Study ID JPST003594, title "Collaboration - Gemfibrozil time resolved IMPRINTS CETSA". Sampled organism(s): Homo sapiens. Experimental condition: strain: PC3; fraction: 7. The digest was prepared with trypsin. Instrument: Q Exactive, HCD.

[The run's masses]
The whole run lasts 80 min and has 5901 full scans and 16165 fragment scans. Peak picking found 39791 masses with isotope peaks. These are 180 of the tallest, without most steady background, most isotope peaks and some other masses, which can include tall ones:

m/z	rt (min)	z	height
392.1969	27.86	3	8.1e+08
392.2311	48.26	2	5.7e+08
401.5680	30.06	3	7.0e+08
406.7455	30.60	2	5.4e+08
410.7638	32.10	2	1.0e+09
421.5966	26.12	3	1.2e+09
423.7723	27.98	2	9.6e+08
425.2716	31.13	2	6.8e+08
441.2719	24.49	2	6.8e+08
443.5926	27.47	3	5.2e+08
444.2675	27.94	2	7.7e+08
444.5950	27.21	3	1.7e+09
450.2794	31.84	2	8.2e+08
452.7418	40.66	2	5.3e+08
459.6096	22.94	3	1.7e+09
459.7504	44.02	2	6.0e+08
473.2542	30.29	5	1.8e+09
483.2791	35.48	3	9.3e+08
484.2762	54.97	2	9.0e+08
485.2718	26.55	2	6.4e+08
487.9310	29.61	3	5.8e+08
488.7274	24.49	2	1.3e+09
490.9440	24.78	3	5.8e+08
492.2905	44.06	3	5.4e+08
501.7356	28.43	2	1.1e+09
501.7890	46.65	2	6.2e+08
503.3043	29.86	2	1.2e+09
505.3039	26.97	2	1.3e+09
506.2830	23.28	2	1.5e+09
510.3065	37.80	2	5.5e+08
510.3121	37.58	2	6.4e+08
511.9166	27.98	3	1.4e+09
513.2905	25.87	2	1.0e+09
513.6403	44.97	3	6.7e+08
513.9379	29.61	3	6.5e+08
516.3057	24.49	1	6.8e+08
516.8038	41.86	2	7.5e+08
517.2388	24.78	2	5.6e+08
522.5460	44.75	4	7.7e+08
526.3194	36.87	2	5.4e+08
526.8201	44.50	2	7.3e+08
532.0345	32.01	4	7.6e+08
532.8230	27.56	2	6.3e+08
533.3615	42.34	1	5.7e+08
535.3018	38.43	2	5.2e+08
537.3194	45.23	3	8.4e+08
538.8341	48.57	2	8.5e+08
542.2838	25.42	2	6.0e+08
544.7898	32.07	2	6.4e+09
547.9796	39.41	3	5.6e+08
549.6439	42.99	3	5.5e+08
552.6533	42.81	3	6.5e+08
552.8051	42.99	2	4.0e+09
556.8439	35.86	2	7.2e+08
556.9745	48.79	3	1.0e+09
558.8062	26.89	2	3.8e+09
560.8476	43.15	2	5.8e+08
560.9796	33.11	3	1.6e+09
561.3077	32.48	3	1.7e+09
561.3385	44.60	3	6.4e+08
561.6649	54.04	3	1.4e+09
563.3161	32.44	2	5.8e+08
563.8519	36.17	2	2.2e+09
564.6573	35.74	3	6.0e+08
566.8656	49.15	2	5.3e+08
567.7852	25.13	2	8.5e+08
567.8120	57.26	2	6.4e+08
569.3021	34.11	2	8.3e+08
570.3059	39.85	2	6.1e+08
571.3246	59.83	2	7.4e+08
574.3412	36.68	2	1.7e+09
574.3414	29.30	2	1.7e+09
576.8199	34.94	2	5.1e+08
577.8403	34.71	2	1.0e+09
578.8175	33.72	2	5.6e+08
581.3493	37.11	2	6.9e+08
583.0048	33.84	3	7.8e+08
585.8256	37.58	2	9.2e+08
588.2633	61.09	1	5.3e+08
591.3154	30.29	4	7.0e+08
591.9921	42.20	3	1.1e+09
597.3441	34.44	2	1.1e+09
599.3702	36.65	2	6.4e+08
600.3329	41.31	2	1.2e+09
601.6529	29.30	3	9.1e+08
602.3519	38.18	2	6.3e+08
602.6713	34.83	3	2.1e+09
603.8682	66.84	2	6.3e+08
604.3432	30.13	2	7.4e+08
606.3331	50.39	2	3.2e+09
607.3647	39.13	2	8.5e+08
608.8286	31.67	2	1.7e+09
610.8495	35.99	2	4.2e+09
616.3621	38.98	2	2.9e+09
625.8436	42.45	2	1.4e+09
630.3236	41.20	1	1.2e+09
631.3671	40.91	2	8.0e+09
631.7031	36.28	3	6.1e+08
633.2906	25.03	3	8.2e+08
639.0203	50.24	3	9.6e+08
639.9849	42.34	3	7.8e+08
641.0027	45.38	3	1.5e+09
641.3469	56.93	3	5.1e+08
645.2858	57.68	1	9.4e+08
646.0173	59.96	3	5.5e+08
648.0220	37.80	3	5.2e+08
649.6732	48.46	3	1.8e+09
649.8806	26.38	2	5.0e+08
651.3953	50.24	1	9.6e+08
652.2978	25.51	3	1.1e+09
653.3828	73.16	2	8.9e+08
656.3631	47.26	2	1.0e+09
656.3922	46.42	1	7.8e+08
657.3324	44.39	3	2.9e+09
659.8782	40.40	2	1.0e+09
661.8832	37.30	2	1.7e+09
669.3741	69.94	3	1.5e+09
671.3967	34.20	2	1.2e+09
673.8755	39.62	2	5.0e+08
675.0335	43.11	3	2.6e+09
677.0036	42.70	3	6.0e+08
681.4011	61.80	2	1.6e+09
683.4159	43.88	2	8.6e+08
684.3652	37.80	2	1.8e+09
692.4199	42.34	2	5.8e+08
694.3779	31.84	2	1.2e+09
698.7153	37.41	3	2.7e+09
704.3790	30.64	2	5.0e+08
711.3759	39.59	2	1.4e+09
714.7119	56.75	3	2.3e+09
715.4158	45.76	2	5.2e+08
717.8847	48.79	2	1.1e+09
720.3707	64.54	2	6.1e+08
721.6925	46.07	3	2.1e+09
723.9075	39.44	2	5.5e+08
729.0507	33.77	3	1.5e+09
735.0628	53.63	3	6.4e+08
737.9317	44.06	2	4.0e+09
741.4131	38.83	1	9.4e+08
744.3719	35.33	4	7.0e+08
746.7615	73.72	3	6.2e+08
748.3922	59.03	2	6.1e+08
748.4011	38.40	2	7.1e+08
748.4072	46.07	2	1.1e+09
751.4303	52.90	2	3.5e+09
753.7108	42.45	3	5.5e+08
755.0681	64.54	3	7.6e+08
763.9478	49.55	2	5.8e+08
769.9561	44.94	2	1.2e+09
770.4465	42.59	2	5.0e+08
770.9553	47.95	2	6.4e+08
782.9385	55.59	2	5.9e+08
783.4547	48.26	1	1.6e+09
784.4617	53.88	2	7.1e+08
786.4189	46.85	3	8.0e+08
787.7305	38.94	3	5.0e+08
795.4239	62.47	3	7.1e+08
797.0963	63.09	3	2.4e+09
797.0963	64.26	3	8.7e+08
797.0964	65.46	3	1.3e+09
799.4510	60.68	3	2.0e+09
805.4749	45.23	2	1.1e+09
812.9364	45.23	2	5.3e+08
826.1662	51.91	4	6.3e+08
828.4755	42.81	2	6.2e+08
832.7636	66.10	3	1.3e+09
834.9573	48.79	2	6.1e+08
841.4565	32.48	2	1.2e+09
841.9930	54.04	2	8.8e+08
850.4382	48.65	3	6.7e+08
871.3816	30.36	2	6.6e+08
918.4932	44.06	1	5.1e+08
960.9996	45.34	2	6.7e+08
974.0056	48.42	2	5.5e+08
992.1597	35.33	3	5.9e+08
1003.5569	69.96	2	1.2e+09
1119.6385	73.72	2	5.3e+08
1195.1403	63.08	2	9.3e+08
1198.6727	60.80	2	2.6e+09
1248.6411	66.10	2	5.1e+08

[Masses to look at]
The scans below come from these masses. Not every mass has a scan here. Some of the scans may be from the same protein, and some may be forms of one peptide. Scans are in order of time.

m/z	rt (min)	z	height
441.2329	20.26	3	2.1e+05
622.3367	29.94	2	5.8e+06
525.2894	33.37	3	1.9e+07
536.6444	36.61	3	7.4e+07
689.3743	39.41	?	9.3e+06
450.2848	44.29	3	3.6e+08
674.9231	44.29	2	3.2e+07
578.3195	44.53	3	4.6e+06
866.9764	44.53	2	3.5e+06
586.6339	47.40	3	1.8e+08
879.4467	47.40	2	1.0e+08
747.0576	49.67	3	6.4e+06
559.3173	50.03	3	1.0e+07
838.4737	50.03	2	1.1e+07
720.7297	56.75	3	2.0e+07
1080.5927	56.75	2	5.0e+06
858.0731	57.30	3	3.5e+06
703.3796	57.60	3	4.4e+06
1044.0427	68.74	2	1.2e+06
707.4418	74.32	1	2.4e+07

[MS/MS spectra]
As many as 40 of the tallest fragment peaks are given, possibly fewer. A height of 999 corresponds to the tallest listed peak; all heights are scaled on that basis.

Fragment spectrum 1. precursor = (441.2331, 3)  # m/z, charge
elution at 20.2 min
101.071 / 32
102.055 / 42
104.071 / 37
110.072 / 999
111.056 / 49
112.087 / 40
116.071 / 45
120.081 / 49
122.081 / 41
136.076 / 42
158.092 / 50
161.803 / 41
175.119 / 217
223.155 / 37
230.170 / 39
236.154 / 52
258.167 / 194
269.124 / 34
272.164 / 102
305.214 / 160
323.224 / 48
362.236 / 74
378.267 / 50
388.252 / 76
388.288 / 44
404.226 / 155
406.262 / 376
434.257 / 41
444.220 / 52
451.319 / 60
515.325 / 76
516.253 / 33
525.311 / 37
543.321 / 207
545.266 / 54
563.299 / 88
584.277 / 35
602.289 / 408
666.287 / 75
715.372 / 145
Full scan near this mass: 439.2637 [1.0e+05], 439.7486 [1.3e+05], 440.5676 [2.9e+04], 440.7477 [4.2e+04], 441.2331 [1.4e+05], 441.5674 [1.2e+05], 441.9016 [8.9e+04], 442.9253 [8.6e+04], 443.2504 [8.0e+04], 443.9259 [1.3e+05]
Assignment: [TMTpro]-THLGTGM[Oxidation]ER
Match probability: 0.98
Next best: none close
Identified fragments:
immonium H: 110.072
y6-CH4SO: 602.289
b1: 406.262
y1: 175.119
b2: 543.321
intact tag: 305.214
y7-CH4SO: 715.372
b2(2+): 272.164
a2: 515.325
y6: 666.287
y5-CH4SO: 545.266
y4-CH4SO: 444.220
y1-NH3: 158.092
a1: 378.267
immonium E: 102.055
immonium R-NH3: 112.087
b2-H2O: 525.311

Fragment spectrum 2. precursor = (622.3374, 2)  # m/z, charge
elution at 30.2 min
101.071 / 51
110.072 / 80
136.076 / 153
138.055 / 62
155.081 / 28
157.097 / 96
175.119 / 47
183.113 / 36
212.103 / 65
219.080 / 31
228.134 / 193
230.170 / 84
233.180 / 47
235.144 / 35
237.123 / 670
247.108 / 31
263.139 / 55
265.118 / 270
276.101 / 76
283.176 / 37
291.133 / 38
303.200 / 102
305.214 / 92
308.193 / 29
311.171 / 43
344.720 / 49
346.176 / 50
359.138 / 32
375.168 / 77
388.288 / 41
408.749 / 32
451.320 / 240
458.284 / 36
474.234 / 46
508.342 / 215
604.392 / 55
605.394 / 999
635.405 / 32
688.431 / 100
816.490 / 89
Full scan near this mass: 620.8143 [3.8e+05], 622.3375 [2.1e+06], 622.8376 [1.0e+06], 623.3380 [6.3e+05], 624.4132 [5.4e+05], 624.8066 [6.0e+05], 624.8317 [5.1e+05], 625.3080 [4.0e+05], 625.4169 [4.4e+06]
Assignment: TYVGAM[Oxidation]PGK[TMTpro]
Match probability: 0.99
Next best: none close
Identified fragments:
y3: 605.394
a2: 237.123
b2: 265.118
y1: 451.320
y2: 508.342
int VGA: 228.134
immonium Y: 136.076
y4-CH4SO: 688.431
int VG: 157.097
intact tag: 305.214
y6-CH4SO: 816.490
int VGAM[Oxidation]: 375.168
int GAM[Oxidation]: 276.101
int YV: 263.139
b3-H2O: 346.176
b5-H2O: 474.234
int YV-CO: 235.144
int AM[Oxidation]: 219.080
b2-H2O: 247.108
int PG: 155.081

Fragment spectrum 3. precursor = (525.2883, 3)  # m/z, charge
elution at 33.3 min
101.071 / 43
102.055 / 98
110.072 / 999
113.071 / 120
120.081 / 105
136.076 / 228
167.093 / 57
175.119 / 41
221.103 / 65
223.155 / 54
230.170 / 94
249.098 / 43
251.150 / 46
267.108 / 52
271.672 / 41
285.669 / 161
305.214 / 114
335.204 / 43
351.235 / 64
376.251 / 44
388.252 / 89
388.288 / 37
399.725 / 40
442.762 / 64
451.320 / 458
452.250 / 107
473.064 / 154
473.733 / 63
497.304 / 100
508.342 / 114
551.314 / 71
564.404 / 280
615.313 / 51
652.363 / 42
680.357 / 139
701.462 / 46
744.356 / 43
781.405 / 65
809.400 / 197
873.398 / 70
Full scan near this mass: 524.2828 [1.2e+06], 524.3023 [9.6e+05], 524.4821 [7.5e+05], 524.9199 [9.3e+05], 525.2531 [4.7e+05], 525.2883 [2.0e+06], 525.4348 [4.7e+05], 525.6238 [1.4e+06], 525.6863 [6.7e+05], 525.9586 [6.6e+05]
Assignment: [TMTpro]-M[Oxidation]YEEHLK[TMTpro]
Match probability: 0.99
Next best: none close
Identified fragments:
immonium H: 110.072
y1: 451.320
y2: 564.404
immonium Y: 136.076
b4-CH4SO: 809.400
b3-CH4SO: 680.357
intact tag: 305.214
b1: 452.250
immonium E: 102.055
b2-CH4SO: 551.314
b4: 873.398
y3(2+): 351.235
int HL-CO: 223.155
int EH: 267.108
b2: 615.313
int HL: 251.150
y3: 701.462
int EH-H2O: 249.098
b3: 744.356

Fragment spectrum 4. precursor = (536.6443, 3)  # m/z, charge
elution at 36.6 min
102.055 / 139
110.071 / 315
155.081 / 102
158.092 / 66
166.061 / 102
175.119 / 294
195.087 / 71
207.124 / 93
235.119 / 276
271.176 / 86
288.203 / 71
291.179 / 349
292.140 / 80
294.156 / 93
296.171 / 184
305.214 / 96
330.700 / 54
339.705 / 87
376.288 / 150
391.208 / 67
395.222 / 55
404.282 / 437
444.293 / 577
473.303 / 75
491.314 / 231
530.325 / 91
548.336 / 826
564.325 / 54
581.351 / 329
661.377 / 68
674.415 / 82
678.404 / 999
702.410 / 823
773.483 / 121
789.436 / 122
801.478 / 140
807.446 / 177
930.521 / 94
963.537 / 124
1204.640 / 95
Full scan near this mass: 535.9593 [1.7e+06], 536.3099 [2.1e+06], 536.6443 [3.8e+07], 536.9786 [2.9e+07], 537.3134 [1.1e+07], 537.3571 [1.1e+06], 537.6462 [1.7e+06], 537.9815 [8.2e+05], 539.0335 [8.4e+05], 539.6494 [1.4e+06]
Assignment: [TMTpro]-VSGPGVEPHGVLR
Match probability: 0.99
Next best: none close
Identified fragments:
y6: 678.404
b3: 548.336
b5: 702.410
y4: 444.293
b1: 404.282
y5(2+): 291.179
y5: 581.351
immonium H: 110.071
y1: 175.119
int PH: 235.119
b2: 491.314
y7: 807.446
a1: 376.288
b6: 801.478
immonium E: 102.055
y9: 963.537
y7-H2O: 789.436
a6: 773.483
int GP: 155.081
intact tag: 305.214
y12: 1204.640
b7: 930.521
int PH-CO: 207.124
int HGV: 294.156
b3-H2O: 530.325
y6(2+): 339.705
y2-NH3: 271.176
a5: 674.415
int PHG: 292.140
b2-H2O: 473.303
int HG: 195.087
y2: 288.203
y6-NH3: 661.377
int PHGV: 391.208
y1-NH3: 158.092
y7-H2O(2+): 395.222
y5-NH3: 564.325

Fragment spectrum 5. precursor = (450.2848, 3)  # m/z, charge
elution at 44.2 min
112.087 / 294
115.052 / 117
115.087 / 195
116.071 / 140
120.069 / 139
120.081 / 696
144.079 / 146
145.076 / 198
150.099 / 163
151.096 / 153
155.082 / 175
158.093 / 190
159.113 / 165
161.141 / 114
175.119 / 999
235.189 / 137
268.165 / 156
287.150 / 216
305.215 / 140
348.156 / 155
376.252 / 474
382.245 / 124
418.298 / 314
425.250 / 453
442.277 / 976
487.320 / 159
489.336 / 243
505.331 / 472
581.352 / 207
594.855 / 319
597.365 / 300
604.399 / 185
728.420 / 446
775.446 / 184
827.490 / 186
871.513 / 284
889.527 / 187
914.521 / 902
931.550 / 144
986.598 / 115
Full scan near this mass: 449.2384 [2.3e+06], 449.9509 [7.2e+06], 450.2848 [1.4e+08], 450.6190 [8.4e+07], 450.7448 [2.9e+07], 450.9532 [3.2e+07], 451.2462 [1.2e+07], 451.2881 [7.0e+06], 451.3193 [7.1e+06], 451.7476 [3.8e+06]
Assignment: [TMTpro]-ISVFRPGLR
Match probability: 0.99
Next best: none close
Identified fragments:
y1: 175.119
y4: 442.277
y8-NH3: 914.521
immonium F: 120.081
b2: 505.331
y4-NH3: 425.250
y6-NH3: 728.420
b1: 418.298
immonium R-NH3: 112.087
y5-NH3: 581.352
y1-NH3: 158.093
y7-NH3: 827.490
b3: 604.399
int PG: 155.082
b2-H2O: 487.320
int PGL: 268.165
y8: 931.550
intact tag: 305.215

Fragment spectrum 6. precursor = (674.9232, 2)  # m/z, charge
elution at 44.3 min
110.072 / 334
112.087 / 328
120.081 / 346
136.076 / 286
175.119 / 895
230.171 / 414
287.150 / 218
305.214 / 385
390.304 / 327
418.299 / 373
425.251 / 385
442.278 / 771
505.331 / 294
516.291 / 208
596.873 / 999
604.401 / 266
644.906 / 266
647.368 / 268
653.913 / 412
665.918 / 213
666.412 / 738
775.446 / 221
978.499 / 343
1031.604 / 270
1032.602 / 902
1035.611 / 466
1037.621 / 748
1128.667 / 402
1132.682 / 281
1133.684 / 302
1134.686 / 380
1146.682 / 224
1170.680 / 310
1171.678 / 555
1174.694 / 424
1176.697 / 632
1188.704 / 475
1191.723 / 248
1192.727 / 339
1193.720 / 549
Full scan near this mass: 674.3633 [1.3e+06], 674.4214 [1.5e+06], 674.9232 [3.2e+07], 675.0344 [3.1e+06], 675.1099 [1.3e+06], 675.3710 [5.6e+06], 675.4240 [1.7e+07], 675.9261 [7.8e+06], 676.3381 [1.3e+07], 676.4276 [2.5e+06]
The same neutral mass as scan 5, at another charge and at about the same time. Recurring here: that scan's b1, b2, b3, y1 and y4.
Assignment: [TMTpro]-ISVFRPGLR
Match probability: 0.98
Next best: none close
Identified fragments:
y1: 175.119
y4: 442.278
precursor-NH3(2+): 666.412
intact tag: 305.214
y4-NH3: 425.251
b1: 418.299
immonium F: 120.081
immonium R-NH3: 112.087
a1: 390.304
b2: 505.331
b3: 604.401
precursor-H2O(2+): 665.918

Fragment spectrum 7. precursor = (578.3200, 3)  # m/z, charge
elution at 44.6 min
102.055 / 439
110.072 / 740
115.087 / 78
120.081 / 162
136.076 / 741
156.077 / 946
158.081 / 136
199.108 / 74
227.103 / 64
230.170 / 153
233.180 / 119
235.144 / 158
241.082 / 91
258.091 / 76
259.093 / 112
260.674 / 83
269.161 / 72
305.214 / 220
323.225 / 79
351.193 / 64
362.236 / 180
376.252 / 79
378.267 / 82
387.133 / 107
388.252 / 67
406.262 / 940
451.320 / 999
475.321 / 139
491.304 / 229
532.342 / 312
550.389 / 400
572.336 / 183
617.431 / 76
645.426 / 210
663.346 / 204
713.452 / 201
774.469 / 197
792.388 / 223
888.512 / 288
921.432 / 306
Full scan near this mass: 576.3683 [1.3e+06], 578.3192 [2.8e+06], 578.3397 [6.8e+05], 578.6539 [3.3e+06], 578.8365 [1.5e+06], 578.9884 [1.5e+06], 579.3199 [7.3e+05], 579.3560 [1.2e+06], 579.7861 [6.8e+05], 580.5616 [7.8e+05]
Assignment: [TMTpro]-TPC[Carbamidomethyl]EEVYVK[TMTpro]
Match probability: 0.99
Next best: none close
Identified fragments:
y1: 451.320
b1: 406.262
immonium Y: 136.076
immonium E: 102.055
y2: 550.389
b5: 921.432
b4: 792.388
intact tag: 305.214
b3: 663.346
y3: 713.452
a2: 475.321
int EE: 259.093
int PC[Carbamidomethyl]E: 387.133
int EE-H2O: 241.082
a1: 378.267
int PC[Carbamidomethyl]: 258.091

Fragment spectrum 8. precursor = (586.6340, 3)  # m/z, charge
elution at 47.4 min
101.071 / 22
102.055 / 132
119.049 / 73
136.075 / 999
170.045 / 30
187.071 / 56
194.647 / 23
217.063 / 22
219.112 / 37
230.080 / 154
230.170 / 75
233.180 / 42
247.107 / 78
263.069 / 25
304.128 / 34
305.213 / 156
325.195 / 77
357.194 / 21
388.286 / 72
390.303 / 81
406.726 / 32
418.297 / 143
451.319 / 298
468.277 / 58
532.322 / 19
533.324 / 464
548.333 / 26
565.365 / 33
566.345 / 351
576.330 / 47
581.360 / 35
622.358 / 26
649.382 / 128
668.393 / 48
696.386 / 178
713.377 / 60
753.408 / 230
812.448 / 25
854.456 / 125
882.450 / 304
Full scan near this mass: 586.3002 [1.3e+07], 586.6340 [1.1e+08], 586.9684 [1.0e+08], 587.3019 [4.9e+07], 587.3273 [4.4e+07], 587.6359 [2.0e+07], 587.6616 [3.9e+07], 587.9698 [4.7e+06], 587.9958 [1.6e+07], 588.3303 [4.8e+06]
Assignment: [TMTpro]-IDYGEYM[Oxidation]DK[TMTpro]
Match probability: 0.99
Next best: none close
Identified fragments:
immonium Y: 136.075
b2: 533.324
y2: 566.345
b5: 882.450
y1: 451.319
b4: 753.408
b3: 696.386
intact tag: 305.213
b1: 418.297
immonium E: 102.055
y3-CH4SO: 649.382
a5: 854.456
a1: 390.303
y3-CH4SO(2+): 325.195
y3: 713.377
int GE: 187.071
a3: 668.393
y2-H2O: 548.333
y4-CH4SO: 812.448
int M[Oxidation]D: 263.069
y3(2+): 357.194

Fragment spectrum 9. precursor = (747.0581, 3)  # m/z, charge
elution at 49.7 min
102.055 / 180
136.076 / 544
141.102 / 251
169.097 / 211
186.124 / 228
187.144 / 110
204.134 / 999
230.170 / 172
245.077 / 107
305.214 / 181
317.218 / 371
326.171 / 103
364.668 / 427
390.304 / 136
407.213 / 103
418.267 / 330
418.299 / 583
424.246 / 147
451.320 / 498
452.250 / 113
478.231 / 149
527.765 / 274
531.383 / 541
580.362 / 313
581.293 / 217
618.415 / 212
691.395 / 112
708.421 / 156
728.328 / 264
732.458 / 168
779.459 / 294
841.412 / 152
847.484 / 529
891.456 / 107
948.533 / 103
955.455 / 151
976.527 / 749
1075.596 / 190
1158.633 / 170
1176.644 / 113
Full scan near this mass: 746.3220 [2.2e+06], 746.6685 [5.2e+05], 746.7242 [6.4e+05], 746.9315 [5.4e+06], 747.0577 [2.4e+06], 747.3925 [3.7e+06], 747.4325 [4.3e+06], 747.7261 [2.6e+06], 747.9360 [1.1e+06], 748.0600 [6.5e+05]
Assignment: [TMTpro]-M[Oxidation]EM[Oxidation]INVSGYVAQEK[TMTpro]
Match probability: 0.99
Next best: none close
Identified fragments:
immonium Y: 136.076
y1: 451.320
y2: 580.362
y4: 779.459
b3: 728.328
b2: 581.293
intact tag: 305.214
immonium E: 102.055
y3: 708.421
b4: 841.412
b5: 955.455
b1: 452.250
y3-NH3: 691.395
b5-CH4SO: 891.456

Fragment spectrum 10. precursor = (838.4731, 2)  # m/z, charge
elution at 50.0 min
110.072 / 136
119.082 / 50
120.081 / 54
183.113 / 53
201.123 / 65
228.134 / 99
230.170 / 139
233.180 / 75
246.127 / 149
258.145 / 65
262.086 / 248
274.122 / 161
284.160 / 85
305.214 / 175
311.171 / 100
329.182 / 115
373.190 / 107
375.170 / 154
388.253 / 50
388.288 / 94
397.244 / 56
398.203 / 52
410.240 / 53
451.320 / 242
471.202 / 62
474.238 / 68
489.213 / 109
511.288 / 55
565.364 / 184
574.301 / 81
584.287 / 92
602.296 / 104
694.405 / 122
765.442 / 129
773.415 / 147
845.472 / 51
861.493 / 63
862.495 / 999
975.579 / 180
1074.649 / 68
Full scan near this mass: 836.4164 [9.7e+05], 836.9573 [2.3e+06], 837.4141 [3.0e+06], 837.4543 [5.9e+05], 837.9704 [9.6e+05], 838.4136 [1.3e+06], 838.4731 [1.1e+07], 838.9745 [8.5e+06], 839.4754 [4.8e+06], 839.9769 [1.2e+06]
Assignment: AGVTC[Carbamidomethyl]IVLPAENK[TMTpro]
Match probability: 0.99
Next best: none close
Identified fragments:
y5: 862.495
int TC[Carbamidomethyl]: 262.086
y1: 451.320
y2: 565.364
y6: 975.579
intact tag: 305.214
int C[Carbamidomethyl]I: 274.122
int TC[Carbamidomethyl]I: 375.170
int C[Carbamidomethyl]I-CO: 246.127
y4: 765.442
y3: 694.405
b4: 329.182
b5: 489.213
int C[Carbamidomethyl]IV: 373.190
b6: 602.296
b4-H2O: 311.171
b3: 228.134
b6-H2O: 584.287
a6: 574.301
y7: 1074.649
int VTC[Carbamidomethyl]I: 474.238
int VT: 201.123
int GVT: 258.145
b5-H2O: 471.202
int VT-H2O: 183.113
y5-NH3: 845.472

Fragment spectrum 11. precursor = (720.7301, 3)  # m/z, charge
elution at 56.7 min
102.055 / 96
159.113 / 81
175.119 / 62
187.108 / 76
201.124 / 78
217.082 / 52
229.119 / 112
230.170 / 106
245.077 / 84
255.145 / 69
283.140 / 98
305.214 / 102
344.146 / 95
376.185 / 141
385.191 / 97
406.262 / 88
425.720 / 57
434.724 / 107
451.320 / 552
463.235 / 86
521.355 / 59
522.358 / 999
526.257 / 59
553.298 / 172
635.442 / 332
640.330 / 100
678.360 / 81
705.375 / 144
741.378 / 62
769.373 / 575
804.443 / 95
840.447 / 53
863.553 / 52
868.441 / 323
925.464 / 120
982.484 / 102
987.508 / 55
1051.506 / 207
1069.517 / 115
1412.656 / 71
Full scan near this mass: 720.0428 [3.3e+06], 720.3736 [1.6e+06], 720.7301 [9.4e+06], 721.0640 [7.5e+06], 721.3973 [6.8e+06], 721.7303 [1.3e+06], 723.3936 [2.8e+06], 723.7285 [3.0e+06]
Assignment: [TMTpro]-TM[Oxidation]SEVGGSVEDLIAK[TMTpro]
Match probability: 0.99
Next best: none close
Identified fragments:
y2: 522.358
b4: 769.373
y1: 451.320
y3: 635.442
b5: 868.441
b8-H2O: 1051.506
b2: 553.298
b4-CH4SO: 705.375
b6: 925.464
b8: 1069.517
int EV: 229.119
intact tag: 305.214
b7: 982.484
b3: 640.330
immonium E: 102.055
y13(2+): 804.443
int VED: 344.146
b1: 406.262
int ED: 245.077
int SV-CO: 159.113
int EV-CO: 201.124
int SV: 187.108
b11: 1412.656
a4: 741.378
a5: 840.447
int SE: 217.082
y5: 863.553

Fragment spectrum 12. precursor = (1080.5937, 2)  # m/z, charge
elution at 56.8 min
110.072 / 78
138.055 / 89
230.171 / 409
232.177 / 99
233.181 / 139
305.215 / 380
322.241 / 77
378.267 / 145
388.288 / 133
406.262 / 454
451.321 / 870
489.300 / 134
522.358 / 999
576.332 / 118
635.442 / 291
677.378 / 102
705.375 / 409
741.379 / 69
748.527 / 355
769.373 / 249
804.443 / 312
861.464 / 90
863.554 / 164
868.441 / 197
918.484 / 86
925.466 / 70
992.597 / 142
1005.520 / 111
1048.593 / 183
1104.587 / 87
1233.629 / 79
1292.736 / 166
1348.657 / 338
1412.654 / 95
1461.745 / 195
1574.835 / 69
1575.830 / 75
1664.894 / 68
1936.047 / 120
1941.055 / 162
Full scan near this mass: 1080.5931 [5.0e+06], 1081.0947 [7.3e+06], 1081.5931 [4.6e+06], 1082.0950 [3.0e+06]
The same neutral mass as scan 11, at another charge and at about the same time. Recurring here: scan 11's b5, b6, b11, y1, y2, y3, y5 and y13(2+).
Assignment: [TMTpro]-TM[Oxidation]SEVGGSVEDLIAK[TMTpro]
Match probability: 0.99
Next best: none close
Identified fragments:
y2: 522.358
y1: 451.321
b1: 406.262
b4-CH4SO: 705.375
intact tag: 305.215
y4: 748.527
b11-CH4SO: 1348.657
y13(2+): 804.443
y3: 635.442
b4: 769.373
b5: 868.441
b12-CH4SO: 1461.745
precursor-CH4SO(2+): 1048.593
y10: 1292.736
y5: 863.554
a1: 378.267
y6: 992.597
b2-CH4SO: 489.300
b3-CH4SO: 576.332
b8-CH4SO: 1005.520
b11: 1412.654
b6-CH4SO: 861.464
b9-CH4SO: 1104.587
b7-CH4SO: 918.484
b10-CH4SO: 1233.629
b13-CH4SO+i: 1575.830
b6: 925.466
a4: 741.379
b13-CH4SO: 1574.835

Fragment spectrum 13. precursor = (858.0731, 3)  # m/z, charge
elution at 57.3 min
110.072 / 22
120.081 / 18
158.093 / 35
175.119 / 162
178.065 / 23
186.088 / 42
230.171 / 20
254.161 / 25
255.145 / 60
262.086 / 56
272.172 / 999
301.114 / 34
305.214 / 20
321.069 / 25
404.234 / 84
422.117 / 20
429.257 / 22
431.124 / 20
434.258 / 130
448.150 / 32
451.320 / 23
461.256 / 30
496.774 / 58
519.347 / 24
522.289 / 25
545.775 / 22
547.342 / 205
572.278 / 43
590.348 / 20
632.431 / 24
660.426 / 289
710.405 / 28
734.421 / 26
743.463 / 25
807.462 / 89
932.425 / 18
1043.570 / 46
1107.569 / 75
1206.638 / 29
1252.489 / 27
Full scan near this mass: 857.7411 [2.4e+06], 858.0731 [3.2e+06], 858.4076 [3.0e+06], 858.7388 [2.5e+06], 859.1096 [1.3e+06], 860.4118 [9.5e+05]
Assignment: [TMTpro]-ELLM[Oxidation]NADVIC[Carbamidomethyl]C[Carbamidomethyl]TC[Carbamidomethyl]VGAGDPR with an M+1 precursor
Match probability: 0.99
Next best: none close
Identified fragments:
y2: 272.172
b3: 660.426
b2: 547.342
y1: 175.119
b1: 434.258
b4: 807.462
b7: 1107.569
y2-NH3: 255.145
int M[Oxidation]N: 262.086
b7-CH4SO: 1043.570
y6: 572.278
int NA: 186.088
y1-NH3: 158.093
int NAD: 301.114
int M[Oxidation]NAD: 448.150
b8: 1206.638
y11: 1252.489
int C[Carbamidomethyl]C[Carbamidomethyl]: 321.069
y2-H2O: 254.161
b4-CH4SO: 743.463
a3: 632.431
a2: 519.347
int C[Carbamidomethyl]C[Carbamidomethyl]T: 422.117
intact tag: 305.214
y9: 932.425

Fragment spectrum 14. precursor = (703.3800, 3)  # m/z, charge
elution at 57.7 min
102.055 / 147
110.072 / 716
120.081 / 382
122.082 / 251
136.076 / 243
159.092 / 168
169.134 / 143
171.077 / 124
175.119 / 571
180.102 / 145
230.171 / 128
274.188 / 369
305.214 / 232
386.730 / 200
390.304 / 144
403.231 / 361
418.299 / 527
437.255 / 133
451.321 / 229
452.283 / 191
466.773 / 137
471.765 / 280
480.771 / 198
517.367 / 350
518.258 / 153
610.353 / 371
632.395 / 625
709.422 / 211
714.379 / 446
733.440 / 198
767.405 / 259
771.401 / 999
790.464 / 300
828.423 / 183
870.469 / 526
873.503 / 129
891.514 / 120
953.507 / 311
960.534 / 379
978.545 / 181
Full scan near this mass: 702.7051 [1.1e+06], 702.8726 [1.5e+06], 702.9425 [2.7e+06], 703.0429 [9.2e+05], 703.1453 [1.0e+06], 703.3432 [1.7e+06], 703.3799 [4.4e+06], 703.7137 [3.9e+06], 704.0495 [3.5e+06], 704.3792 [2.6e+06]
Assignment: [TMTpro]-IVDTGTSLM[Oxidation]VGPVDEVR
Match probability: 0.99
Next best: none close
Identified fragments:
y7: 771.401
b3: 632.395
y1: 175.119
b1: 418.299
y8: 870.469
y6: 714.379
b7-H2O: 960.534
y2: 274.188
y3: 403.231
b2: 517.367
y9-CH4SO: 953.507
b5: 790.464
intact tag: 305.214
b4: 733.440
b7: 978.545
y4: 518.258
immonium E: 102.055
a1: 390.304
b6-H2O: 873.503
b6: 891.514

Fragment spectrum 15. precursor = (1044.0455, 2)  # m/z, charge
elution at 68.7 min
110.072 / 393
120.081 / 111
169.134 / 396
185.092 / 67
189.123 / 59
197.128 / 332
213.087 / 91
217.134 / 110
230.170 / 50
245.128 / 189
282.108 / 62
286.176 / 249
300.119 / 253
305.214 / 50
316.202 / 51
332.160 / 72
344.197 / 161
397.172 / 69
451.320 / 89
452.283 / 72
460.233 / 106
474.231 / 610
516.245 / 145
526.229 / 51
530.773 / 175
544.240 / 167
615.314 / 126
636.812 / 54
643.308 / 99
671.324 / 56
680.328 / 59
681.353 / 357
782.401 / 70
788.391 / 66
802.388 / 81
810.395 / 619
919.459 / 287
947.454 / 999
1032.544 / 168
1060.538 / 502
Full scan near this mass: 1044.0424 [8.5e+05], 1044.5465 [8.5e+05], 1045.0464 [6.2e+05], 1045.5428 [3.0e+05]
Assignment: [TMTpro]-FNDEHIPDSPFVVPVA
Match probability: 0.99
Next best: none close
Identified fragments:
b5: 947.454
b4: 810.395
b6: 1060.538
int VP-CO: 169.134
immonium H: 110.072
b3: 681.353
int VP: 197.128
a5: 919.459
int PDS: 300.119
y3: 286.176
int PF: 245.128
a6: 1032.544
int PDSPF: 544.240
int PFV: 344.197
immonium F: 120.081
int PF-CO: 217.134
int PDSPFV: 643.308
int PD: 213.087
b11(2+): 802.388
int SPF: 332.160
b1: 452.283
a4: 782.401
int PDSP: 397.172
int SP: 185.092
int PDS-H2O: 282.108
b9(2+): 680.328
y2: 189.123
b9-H2O(2+): 671.324
b8(2+): 636.812
intact tag: 305.214

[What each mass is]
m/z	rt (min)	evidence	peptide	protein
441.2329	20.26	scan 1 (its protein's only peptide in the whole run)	[TMTpro]-THLGTGM[Oxidation]ER	PTK2 (rests on one peptide)
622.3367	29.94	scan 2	TYVGAM[Oxidation]PGK[TMTpro]	LONP1
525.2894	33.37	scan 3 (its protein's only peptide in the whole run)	[TMTpro]-M[Oxidation]YEEHLK[TMTpro]	ERH (rests on one peptide)
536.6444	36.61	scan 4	[TMTpro]-VSGPGVEPHGVLR	FLNC
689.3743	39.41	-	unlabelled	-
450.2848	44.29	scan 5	[TMTpro]-ISVFRPGLR	SSBP1
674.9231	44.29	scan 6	[TMTpro]-ISVFRPGLR	SSBP1
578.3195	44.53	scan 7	[TMTpro]-TPC[Carbamidomethyl]EEVYVK[TMTpro]	FLNC
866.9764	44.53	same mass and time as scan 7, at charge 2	[TMTpro]-TPC[Carbamidomethyl]EEVYVK[TMTpro]	FLNC
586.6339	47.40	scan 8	[TMTpro]-IDYGEYM[Oxidation]DK[TMTpro]	SSBP1
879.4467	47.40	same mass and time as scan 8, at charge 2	[TMTpro]-IDYGEYM[Oxidation]DK[TMTpro]	SSBP1
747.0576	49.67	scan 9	[TMTpro]-M[Oxidation]EM[Oxidation]INVSGYVAQEK[TMTpro]	LONP1
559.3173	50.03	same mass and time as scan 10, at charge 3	AGVTC[Carbamidomethyl]IVLPAENK[TMTpro]	LONP1
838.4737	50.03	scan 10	AGVTC[Carbamidomethyl]IVLPAENK[TMTpro]	LONP1
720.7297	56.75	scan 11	[TMTpro]-TM[Oxidation]SEVGGSVEDLIAK[TMTpro]	CTSD
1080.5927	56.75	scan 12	[TMTpro]-TM[Oxidation]SEVGGSVEDLIAK[TMTpro]	CTSD
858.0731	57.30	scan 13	[TMTpro]-ELLM[Oxidation]NADVIC[Carbamidomethyl]C[Carbamidomethyl]TC[Carbamidomethyl]VGAGDPR with an M+1 precursor	UPF1
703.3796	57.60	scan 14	[TMTpro]-IVDTGTSLM[Oxidation]VGPVDEVR	CTSD
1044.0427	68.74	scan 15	[TMTpro]-FNDEHIPDSPFVVPVA	FLNC
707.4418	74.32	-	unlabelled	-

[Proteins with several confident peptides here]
- Scans 2, 9 and 10: 3 peptides of Lon protease homolog, mitochondrial (LONP1, P36776). These scans cover residues 564-572, 653-666 and 905-917 of its 959 residues.
- Scans 4, 7 and 15: 3 peptides of Filamin-C (FLNC, Q14315). These scans cover residues 1255-1267, 2387-2402 and 2677-2685 of its 2725 residues.
- Scans 5, 6 and 8: 2 peptides of Single-stranded DNA-binding protein, mitochondrial (SSBP1, Q04837). These scans cover residues 87-95 and 114-122 of its 148 residues.
- Scans 11, 12 and 14: 2 peptides of Cathepsin D (CTSD, P07339). These scans cover residues 35-49 and 293-309 of its 412 residues.